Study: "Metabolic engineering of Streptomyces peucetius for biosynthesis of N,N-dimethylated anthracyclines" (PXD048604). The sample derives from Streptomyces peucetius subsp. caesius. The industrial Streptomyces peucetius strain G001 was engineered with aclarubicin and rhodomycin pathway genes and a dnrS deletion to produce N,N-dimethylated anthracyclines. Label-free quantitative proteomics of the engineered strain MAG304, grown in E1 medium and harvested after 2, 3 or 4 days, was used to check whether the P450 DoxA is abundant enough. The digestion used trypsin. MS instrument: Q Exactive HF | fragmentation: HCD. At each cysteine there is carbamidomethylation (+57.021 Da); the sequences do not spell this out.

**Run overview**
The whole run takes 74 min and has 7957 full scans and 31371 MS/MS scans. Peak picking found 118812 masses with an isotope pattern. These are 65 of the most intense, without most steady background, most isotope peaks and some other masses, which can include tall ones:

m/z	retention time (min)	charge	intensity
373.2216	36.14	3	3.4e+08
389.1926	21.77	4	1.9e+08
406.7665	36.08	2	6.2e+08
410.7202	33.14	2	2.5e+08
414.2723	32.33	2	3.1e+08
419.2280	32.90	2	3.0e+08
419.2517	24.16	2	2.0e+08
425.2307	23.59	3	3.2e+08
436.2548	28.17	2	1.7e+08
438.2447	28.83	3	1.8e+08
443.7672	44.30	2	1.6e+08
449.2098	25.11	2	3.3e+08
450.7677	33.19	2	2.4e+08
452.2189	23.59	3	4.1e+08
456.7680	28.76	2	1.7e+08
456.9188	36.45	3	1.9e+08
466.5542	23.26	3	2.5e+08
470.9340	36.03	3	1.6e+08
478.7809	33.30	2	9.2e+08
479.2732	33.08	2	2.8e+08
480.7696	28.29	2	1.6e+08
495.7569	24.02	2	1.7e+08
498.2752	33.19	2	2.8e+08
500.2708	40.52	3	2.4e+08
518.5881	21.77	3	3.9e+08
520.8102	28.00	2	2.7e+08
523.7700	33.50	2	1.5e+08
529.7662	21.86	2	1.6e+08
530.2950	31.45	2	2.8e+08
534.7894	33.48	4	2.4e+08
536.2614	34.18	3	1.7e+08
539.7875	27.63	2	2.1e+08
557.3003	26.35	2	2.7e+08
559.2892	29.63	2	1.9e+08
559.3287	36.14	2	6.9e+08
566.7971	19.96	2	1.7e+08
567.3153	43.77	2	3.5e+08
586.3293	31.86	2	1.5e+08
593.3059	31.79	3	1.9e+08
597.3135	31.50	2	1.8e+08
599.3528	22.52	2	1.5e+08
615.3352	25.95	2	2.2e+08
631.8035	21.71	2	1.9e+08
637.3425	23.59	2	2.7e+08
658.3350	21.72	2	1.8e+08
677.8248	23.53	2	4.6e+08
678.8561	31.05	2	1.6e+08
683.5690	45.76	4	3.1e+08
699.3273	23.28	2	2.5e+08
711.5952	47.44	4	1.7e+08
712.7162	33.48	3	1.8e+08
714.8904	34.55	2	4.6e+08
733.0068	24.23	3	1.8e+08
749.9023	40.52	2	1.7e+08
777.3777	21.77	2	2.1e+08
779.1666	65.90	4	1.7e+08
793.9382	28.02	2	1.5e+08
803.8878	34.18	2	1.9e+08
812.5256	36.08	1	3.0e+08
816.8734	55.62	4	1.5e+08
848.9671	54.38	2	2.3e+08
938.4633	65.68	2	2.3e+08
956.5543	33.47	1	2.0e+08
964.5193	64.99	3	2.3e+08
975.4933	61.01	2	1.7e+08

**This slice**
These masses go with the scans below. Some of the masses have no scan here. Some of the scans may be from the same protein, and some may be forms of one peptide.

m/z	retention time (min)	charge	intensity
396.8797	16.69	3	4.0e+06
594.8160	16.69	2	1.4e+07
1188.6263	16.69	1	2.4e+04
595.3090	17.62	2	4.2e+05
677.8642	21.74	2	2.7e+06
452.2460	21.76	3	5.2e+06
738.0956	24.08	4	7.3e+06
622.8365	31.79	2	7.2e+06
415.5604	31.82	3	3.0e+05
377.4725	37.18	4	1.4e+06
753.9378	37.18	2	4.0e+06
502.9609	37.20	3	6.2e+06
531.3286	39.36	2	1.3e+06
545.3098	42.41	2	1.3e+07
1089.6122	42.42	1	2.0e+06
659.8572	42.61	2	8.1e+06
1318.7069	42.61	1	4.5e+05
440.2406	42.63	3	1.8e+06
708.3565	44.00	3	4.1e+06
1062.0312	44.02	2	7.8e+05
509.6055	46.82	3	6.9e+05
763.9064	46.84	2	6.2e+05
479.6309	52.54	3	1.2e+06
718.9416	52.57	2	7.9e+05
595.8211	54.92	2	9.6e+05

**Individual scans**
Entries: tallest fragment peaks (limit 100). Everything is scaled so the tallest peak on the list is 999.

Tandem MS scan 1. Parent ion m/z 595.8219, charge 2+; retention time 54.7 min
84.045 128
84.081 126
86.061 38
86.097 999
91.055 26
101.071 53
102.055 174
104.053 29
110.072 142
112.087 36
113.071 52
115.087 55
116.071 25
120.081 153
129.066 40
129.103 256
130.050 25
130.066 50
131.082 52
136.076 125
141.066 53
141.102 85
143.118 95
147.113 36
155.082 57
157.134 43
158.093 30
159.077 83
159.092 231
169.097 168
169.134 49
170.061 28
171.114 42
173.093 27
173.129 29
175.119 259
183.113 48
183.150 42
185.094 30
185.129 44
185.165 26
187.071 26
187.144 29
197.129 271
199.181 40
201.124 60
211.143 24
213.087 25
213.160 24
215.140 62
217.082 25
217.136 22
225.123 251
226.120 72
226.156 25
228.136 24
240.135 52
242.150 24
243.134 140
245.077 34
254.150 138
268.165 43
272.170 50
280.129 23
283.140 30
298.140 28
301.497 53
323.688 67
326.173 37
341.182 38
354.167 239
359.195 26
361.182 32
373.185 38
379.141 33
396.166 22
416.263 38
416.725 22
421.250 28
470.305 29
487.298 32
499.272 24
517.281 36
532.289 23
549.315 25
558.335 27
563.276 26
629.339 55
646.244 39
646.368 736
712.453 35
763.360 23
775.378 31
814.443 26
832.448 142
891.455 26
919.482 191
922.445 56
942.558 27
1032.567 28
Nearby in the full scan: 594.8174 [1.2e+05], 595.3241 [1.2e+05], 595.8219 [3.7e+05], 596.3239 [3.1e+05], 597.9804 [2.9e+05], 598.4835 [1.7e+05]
Possible peptides:
1. GTLSWPQFVR	very strong
Matched peaks: L/I immonium 86.097, y5 646.368, int(TL-H2O) 197.129, y1 175.119, W immonium 159.092, y7 919.482, F immonium 120.081, y6 832.448, b3-H2O 254.150, Q-NH3 immonium 84.045, b2 159.077, int(PQ) 226.120, y5^2 323.688, int(TL) 215.140, int(LS) 201.124, y5-NH3 629.339, Q immonium 101.071, b2-H2O 141.066, a2 131.082, int(LS-H2O) 183.113, int(PQF) 373.185, b4-H2O 341.182, R-NH3 immonium 112.087, y1-NH3 158.093, int(LS-CO) 173.129, int(TL-CO) 187.144, y8 1032.567, b4 359.195, y4 549.315, y4-NH3 532.289, y6^2 416.725

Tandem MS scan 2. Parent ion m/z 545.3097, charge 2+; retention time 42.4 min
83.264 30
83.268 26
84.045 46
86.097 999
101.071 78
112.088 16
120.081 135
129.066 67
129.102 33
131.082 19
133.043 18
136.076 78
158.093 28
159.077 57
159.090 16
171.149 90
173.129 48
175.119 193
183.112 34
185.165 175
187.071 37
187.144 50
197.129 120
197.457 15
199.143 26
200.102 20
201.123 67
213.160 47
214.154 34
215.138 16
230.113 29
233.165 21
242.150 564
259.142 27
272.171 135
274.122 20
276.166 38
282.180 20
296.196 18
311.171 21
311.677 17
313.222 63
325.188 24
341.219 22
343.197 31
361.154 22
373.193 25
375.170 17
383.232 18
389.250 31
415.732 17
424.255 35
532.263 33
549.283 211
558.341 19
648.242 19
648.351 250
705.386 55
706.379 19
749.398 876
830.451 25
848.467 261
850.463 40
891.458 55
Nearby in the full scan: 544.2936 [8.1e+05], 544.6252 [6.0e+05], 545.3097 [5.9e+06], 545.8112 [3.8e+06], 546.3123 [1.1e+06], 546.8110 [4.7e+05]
Possible peptides:
1. GALVTVCLTR	very strong
Matched peaks: L/I immonium 86.097, y6 749.398, b3 242.150, y7 848.467, y5 648.351, y4 549.283, y1 175.119, int(LV-CO) 185.165, int(LT-H2O) 197.129, a2 101.071, b2 129.066, int(VT) 201.123, a4 313.222, int(LT-CO) 187.144, int(VT-CO) 173.129, int(LV) 213.160, y2 276.166, b5-H2O 424.255, a3 214.154, int(VT-H2O) 183.112, y3 389.250, y1-NH3 158.093, y2-NH3 259.142, y7-H2O 830.451, int(VCL) 373.193, b4 341.219, int(TVC) 361.154, int(CL) 274.122, C(cam) immonium 133.043, y7-H2O^2 415.732, int(CLT) 375.170, int(LT) 215.138, R-NH3 immonium 112.088

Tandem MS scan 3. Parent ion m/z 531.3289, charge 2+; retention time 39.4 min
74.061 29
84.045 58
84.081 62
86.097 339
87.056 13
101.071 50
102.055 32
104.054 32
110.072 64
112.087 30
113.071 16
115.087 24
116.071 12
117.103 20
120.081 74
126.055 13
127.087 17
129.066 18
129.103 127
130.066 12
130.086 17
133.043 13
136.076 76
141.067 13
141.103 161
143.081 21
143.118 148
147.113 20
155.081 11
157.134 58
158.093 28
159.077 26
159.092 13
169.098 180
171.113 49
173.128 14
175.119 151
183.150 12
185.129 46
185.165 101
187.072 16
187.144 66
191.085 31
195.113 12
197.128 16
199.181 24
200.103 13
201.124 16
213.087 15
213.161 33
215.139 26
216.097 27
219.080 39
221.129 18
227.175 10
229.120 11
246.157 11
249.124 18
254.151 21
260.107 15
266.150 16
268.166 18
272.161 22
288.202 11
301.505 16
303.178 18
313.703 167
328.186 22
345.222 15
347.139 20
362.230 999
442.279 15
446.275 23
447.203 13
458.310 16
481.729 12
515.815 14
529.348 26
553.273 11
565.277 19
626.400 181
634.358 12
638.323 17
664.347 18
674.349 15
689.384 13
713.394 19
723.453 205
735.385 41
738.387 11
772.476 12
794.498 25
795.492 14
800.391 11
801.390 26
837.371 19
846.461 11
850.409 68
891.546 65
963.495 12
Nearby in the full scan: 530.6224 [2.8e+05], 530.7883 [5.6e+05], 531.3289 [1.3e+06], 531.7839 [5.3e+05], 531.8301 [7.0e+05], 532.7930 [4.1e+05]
Possible peptides:
1. AVPAPPALVAR	very strong
Matched peaks: y7^2 362.230, L/I immonium 86.097, y7 723.453, y6 626.400, int(PA) 169.098, y6^2 313.703, int(PA-CO) 141.103, y1 175.119, a2 143.118, int(LV-CO) 185.165, y9 891.546, int(AL-CO) 157.134, b2 171.113, int(AL) 185.129, int(LV) 213.161, R-NH3 immonium 112.087, y1-NH3 158.093, y5 529.348, y9^2 446.275, b3 268.166, int(PAP) 266.150, int(VP) 197.128, y4 458.310, y3 345.222, int(PP) 195.113, y2 246.157

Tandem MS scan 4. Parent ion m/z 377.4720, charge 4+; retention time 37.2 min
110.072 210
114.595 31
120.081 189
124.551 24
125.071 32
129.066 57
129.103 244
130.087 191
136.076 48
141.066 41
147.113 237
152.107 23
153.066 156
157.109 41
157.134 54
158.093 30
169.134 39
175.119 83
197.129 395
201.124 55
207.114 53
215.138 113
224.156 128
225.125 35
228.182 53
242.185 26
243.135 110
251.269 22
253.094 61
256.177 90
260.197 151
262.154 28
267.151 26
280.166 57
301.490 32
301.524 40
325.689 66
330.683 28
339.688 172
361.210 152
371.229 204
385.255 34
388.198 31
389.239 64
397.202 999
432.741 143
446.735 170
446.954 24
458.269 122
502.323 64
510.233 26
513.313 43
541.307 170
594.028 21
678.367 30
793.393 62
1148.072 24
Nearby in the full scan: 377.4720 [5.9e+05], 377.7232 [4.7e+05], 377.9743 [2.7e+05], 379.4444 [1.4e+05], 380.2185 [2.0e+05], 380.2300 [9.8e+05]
Possible peptides:
1. RVVGEHDVLIEIK	very strong
Matched peaks: b7^2 397.202, y1-H2O 129.103, y1 147.113, H immonium 110.072, y3-H2O 371.229, y1-NH3 130.087, b2-NH3^2 120.081, b6^2 339.688, b8^2 446.735, b5 541.307, y2 260.197, int(IE-CO) 215.138, int(IE) 243.135, b2 256.177, y4 502.323, y3 389.239, b7 793.393, int(HD) 253.094, a2 228.182, a5 513.313, int(IE-H2O) 225.125, b7-H2O^2 388.198, b6 678.367, b5-H2O^2 262.154, b6-H2O^2 330.683, y2-H2O 242.185

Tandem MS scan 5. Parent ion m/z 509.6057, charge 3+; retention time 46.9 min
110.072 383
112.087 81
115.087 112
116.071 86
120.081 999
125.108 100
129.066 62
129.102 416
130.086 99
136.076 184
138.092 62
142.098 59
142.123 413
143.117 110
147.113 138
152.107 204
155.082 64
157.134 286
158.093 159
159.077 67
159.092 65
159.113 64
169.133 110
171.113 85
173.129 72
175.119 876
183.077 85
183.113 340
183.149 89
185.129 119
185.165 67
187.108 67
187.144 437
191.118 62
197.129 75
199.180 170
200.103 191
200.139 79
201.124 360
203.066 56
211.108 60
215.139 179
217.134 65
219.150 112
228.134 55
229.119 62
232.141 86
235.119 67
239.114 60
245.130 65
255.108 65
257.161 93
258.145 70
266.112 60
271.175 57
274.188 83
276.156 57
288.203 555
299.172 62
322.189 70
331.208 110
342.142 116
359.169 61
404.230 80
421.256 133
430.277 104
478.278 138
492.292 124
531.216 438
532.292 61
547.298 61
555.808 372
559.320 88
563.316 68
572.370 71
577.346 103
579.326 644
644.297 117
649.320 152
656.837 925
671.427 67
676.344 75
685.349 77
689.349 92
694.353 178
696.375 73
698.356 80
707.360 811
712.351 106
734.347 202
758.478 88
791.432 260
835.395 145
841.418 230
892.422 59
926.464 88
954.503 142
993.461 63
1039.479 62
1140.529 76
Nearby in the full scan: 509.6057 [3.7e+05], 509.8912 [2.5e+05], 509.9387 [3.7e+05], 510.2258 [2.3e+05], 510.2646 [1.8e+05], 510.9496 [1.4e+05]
Possible peptides:
1. LTSDRIFDSAFVR	very strong
Matched peaks: F immonium 120.081, y11^2 656.837, y1 175.119, y12^2 707.360, y5 579.326, a2 187.144, y9^2 555.808, y7 841.418, b2 215.139, y6 694.353, y1-NH3 158.093, y8 954.503, y3 421.256, y4 492.292, y2-NH3 257.161, y2 274.188, R-NH3 immonium 112.087, y12-H2O^2 698.356, y3-NH3 404.230, b2-H2O 197.129, y6-H2O 676.344, int(SA) 159.077, int(SDR) 359.169, int(DRIF) 532.292, y9-NH3^2 547.298, int(SD) 203.066

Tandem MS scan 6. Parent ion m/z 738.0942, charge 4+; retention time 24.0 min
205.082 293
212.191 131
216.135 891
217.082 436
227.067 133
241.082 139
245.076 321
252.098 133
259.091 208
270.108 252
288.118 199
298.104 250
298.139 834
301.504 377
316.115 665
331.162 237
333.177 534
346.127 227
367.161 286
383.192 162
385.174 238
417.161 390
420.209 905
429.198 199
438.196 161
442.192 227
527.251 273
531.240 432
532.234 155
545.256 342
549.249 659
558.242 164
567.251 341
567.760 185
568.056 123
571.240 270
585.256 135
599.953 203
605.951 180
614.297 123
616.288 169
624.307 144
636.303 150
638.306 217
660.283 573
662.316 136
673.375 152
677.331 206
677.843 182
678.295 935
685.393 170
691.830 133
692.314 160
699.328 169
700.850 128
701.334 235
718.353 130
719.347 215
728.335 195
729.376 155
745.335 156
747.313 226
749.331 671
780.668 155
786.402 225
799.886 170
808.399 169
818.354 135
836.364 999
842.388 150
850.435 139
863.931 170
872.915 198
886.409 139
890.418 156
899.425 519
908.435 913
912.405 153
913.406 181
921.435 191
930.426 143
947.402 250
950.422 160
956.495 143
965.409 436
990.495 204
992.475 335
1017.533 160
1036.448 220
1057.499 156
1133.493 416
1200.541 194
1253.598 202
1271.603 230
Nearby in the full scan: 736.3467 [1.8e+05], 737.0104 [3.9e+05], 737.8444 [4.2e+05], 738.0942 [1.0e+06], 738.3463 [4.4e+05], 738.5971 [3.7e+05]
Possible peptides: no reliable match

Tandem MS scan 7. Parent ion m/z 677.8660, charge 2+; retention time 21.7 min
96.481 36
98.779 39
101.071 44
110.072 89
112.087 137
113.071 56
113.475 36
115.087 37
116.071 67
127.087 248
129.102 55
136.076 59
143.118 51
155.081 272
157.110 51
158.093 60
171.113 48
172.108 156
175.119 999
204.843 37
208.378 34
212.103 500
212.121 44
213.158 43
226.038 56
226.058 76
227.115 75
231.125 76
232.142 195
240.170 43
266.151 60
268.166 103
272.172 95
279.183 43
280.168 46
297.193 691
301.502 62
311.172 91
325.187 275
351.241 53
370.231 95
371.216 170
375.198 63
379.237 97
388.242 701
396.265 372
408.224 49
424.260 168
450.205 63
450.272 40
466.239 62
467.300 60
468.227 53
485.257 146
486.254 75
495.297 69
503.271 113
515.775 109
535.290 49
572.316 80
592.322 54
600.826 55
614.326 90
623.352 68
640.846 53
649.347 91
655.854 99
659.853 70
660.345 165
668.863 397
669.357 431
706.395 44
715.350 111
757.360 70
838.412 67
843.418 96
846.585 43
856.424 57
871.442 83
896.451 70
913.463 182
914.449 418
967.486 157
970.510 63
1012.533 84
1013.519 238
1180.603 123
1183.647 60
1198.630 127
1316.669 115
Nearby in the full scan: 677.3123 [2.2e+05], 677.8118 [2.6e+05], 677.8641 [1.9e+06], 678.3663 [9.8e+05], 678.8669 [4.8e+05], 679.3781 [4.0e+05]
Possible peptides:
1. GPGLVAQTQDGRR	very strong
From: DUF5336 domain-containing protein (OGH68_10200, A0ABY6I4C0)
Matched peaks: y1 175.119, y3 388.242, a4 297.193, b3 212.103, parent-NH3^2 669.357, y8-NH3 914.449, parent-H2O^2 668.863, b4 325.187, b2 155.081, a2 127.087, y9-NH3 1013.519, y8-H2O 913.463, y3-NH3 371.216, b5 424.260, b10 967.486, y4-H2O 485.257, R-NH3 immonium 112.087, b12 1180.603, y4 503.271, y6-NH3 715.350, y9^2 515.775, int(PGL) 268.166, y3-H2O 370.231, y12^2 649.347, y9-H2O 1012.533, y10^2 572.316, b6 495.297, b7 623.352, y8^2 466.239, a6 467.300, y1-NH3 158.093, y11^2 600.826, y12-NH3^2 640.846, int(GL-CO) 143.118, y1-H2O 157.110, int(GL) 171.113, b8-H2O 706.395, Q immonium 101.071, int(LV) 213.158

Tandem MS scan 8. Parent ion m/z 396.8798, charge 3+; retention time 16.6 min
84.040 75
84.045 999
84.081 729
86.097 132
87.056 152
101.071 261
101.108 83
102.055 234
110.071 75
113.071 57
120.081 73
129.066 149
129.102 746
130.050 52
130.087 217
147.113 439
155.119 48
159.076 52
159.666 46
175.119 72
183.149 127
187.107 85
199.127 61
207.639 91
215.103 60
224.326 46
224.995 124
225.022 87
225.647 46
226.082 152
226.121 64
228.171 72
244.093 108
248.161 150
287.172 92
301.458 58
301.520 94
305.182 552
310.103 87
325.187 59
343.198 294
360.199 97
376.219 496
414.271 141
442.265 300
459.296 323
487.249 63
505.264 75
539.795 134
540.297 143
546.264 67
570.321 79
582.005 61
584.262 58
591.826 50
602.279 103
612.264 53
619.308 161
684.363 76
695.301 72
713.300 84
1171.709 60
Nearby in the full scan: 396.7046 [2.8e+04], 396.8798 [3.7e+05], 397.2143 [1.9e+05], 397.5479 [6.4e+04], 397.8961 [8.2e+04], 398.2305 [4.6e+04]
Possible peptides:
1. KVDVQNEAGTK	very strong
Matched peaks: E-H2O immonium 84.045, y1-H2O 129.102, K-NH3 immonium 84.081, y3 305.182, y4 376.219, y1 147.113, b4 442.265, b3 343.198, Q immonium 101.071, E immonium 102.055, y1-NH3 130.087, y6 619.308, N immonium 87.056, y2 248.161, a4 414.271, y6-NH3 602.279, y3-H2O 287.172, a1 101.108, b5 570.321, b6 684.363, y5 505.264, b2 228.171, y5-H2O 487.249, b3-H2O 325.187

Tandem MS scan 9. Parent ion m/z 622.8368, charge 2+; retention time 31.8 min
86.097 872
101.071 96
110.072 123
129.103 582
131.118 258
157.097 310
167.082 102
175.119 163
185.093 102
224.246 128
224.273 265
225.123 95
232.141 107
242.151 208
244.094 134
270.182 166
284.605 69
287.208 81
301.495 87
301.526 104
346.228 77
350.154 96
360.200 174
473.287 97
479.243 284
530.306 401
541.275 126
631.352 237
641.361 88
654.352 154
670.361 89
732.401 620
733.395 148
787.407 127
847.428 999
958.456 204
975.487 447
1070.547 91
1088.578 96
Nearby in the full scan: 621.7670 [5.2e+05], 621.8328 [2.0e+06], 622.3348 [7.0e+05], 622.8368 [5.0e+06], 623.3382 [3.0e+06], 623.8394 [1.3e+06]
Possible peptides:
1. GVLQDTTGIQRG	very strong
From: DUF5336 domain-containing protein (OGH68_10200, A0ABY6I4C0)
Matched peaks: y8 847.428, L/I immonium 86.097, y7 732.401, a2 129.103, y9 975.487, y5 530.306, b2 157.097, y9-H2O^2 479.243, y6 631.352, int(LQ) 242.151, y9-NH3 958.456, y3 360.200, b3 270.182, int(QD) 244.094, y2 232.141, y4 473.287, Q immonium 101.071, y10 1088.578

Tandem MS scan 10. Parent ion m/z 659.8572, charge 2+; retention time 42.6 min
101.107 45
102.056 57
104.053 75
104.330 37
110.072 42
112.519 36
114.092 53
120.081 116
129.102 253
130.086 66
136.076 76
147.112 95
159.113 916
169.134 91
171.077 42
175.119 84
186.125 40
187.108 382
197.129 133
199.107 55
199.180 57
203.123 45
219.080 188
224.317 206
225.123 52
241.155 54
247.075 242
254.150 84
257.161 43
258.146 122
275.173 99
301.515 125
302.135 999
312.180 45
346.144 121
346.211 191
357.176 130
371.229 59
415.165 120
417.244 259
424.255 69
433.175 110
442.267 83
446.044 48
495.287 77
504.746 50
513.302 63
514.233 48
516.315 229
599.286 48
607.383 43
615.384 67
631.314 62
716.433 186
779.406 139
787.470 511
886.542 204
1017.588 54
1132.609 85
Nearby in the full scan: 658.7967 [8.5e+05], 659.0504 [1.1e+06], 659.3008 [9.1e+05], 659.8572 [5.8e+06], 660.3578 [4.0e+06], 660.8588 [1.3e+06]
Possible peptides:
1. SVDMVATVVAAQK	very strong
Matched peaks: b3 302.135, a2 159.113, y8 787.470, b2 187.108, y4 417.244, y1-H2O 129.102, int(DM) 247.075, y5 516.315, y9 886.542, y3 346.211, int(DM-CO) 219.080, y7 716.433, y2-NH3 258.146, int(VDM) 346.144, b4-H2O 415.165, b4 433.175, y2 275.173, y1 147.112, y11 1132.609, M immonium 104.053, y6 615.384, y1-NH3 130.086, int(VATV) 371.229, y10 1017.588, b5-H2O 514.233, K immonium 101.107, y2-H2O 257.161

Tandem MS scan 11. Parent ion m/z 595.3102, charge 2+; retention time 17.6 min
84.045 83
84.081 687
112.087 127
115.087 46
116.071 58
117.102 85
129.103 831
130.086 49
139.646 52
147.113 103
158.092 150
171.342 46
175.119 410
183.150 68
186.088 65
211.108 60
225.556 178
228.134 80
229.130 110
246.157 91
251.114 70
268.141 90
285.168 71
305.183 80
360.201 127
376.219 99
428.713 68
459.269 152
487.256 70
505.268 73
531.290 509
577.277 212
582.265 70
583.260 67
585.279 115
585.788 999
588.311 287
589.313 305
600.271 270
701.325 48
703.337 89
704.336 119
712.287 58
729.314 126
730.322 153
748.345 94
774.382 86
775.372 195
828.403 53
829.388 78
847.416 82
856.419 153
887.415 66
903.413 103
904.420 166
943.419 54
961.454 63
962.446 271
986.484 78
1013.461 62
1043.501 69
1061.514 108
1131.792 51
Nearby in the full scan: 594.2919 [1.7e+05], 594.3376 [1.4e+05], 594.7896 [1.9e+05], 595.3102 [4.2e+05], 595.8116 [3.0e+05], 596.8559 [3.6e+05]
Against scan 8, this peptide measures about 0.99 Da heavier. The peaks in common include scan 8's y1, y3, y4 and y5.
Possible peptides:
1. KVDVQN(deam)EAGTK	moderate
2. KVDVQ(deam)NEAGTK	very weak
Matched peaks (first sequence): y1-H2O 129.103, K-NH3 immonium 84.081, y9 962.446, y10 1061.514, y1 147.113, y4 376.219, y7 748.345, E-H2O immonium 84.045, y8 847.416, y3 305.183, y5 505.268, y5-H2O 487.256, b10 1043.501, y1-NH3 130.086

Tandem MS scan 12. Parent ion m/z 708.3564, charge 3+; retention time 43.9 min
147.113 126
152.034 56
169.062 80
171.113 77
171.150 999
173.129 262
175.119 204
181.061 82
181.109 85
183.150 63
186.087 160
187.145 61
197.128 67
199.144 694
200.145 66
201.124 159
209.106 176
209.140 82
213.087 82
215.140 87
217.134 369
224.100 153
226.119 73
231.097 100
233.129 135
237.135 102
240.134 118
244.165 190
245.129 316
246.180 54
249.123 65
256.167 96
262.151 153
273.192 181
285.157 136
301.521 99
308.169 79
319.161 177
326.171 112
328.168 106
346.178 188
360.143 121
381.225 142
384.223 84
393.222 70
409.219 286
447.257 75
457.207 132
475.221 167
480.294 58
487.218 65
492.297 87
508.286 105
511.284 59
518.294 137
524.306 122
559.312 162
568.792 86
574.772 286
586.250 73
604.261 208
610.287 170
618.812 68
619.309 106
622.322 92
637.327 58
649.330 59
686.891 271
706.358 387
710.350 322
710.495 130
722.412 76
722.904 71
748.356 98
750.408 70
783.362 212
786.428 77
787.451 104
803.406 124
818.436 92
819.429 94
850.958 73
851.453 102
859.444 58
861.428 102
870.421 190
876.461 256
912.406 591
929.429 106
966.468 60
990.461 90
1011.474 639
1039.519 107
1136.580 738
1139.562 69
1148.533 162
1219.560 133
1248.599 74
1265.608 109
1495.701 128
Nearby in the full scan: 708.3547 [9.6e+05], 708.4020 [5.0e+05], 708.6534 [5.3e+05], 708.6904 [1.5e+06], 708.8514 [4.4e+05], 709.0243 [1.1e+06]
Possible peptides:
1. VVGQPFTEEPYGIGMAKGDK	very strong
Matched peaks: a2 171.150, y11 1136.580, b2 199.144, y7 706.358, y9 876.461, int(PFTEE) 604.261, y16^2 870.421, int(PFT) 346.178, y3 319.161, int(PFTE) 475.221, y5 518.294, int(VGQ) 285.157, y14 1495.701, y1 147.113, y12 1265.608, y10 1039.519, int(PFT-H2O) 328.168, y16-H2O^2 861.428, y14^2 748.356, b3 256.167, y8 819.429, y11^2 568.792, b4 384.223, y4 447.257, y12-NH3 1248.599, y6 649.330, y9-NH3 859.444

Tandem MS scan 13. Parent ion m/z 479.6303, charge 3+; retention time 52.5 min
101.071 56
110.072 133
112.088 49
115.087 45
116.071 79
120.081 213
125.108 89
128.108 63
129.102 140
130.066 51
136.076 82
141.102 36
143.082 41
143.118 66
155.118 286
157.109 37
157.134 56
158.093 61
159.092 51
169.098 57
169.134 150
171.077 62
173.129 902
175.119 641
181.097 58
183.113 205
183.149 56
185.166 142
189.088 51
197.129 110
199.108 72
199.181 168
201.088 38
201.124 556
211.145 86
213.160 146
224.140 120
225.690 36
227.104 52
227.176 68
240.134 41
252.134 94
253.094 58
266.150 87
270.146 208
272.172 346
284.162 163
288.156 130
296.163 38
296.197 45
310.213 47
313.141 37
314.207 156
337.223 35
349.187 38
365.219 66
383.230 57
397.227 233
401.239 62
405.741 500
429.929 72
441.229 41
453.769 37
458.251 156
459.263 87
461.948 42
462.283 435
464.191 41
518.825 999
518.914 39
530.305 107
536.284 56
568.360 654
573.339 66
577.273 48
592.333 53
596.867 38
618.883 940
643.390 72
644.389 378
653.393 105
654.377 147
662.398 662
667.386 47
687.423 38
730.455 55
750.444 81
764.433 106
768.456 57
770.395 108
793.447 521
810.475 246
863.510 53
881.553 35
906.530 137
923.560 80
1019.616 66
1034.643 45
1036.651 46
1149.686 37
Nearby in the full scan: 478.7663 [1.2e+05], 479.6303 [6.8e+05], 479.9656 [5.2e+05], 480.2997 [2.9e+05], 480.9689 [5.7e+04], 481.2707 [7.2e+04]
Possible peptides:
1. LSTVILPVRPWR	very strong
Matched peaks: y8^2 518.825, y10^2 618.883, a2 173.129, y11^2 662.398, y9^2 568.360, y1 175.119, b2 201.124, y6-NH3 793.447, y6^2 405.741, y7^2 462.283, y6 810.475, y6-NH3^2 397.227, int(STV-H2O) 270.146, b2-H2O 183.113, int(IL-CO) 199.181, b3-H2O 284.162, y3 458.251, int(TVI) 314.207, int(PV-CO) 169.134, int(VI) 213.160, int(VI-CO) 185.166, y7-NH3 906.530, int(STV) 288.156, int(PV) 197.129, y11-H2O^2 653.393, int(LP) 211.145, y7 923.560, int(IL) 227.176, y8-NH3 1019.616, b4 401.239, int(ST-H2O) 171.077, y1-NH3 158.093, b4-H2O 383.230, int(LP-CO) 183.149, int(ST) 189.088, W immonium 159.092, R-NH3 immonium 112.088, int(LPV) 310.213, y8 1036.651, int(TVI-H2O) 296.197, y3-NH3 441.229, y1-H2O 157.109, y7-NH3^2 453.769

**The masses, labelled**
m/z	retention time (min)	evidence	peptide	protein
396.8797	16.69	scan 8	KVDVQNEAGTK	-
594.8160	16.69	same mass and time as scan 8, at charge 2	KVDVQNEAGTK	-
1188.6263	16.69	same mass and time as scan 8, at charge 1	KVDVQNEAGTK	-
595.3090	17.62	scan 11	KVDVQN(deam)EAGTK (site uncertain)	-
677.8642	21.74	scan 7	GPGLVAQTQDGRR	DUF5336 domain-containing protein (A0ABY6I4C0)
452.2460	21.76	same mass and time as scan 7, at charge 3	GPGLVAQTQDGRR	DUF5336 domain-containing protein (A0ABY6I4C0)
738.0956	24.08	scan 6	unknown	-
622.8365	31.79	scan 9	GVLQDTTGIQRG	DUF5336 domain-containing protein (A0ABY6I4C0)
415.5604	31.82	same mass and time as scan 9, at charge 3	GVLQDTTGIQRG	DUF5336 domain-containing protein (A0ABY6I4C0)
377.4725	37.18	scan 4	RVVGEHDVLIEIK	-
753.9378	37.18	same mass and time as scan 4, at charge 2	RVVGEHDVLIEIK	-
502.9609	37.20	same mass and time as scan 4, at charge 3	RVVGEHDVLIEIK	-
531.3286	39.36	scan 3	AVPAPPALVAR	-
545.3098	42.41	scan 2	GALVTVCLTR	-
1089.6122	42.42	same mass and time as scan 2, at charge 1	GALVTVCLTR	-
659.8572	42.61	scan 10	SVDMVATVVAAQK	-
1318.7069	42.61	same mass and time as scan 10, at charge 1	SVDMVATVVAAQK	-
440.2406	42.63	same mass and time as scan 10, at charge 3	SVDMVATVVAAQK	-
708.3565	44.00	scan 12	VVGQPFTEEPYGIGMAKGDK	-
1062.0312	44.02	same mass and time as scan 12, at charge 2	VVGQPFTEEPYGIGMAKGDK	-
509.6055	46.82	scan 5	LTSDRIFDSAFVR	-
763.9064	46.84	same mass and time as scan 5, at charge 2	LTSDRIFDSAFVR	-
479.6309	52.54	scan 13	LSTVILPVRPWR	-
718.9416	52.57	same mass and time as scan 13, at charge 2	LSTVILPVRPWR	-
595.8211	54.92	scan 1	GTLSWPQFVR	-

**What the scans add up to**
- Scans 7 and 9: 2 peptides of DUF5336 domain-containing protein (OGH68_10200, A0ABY6I4C0). These scans cover residues 255-279 of its 279 residues.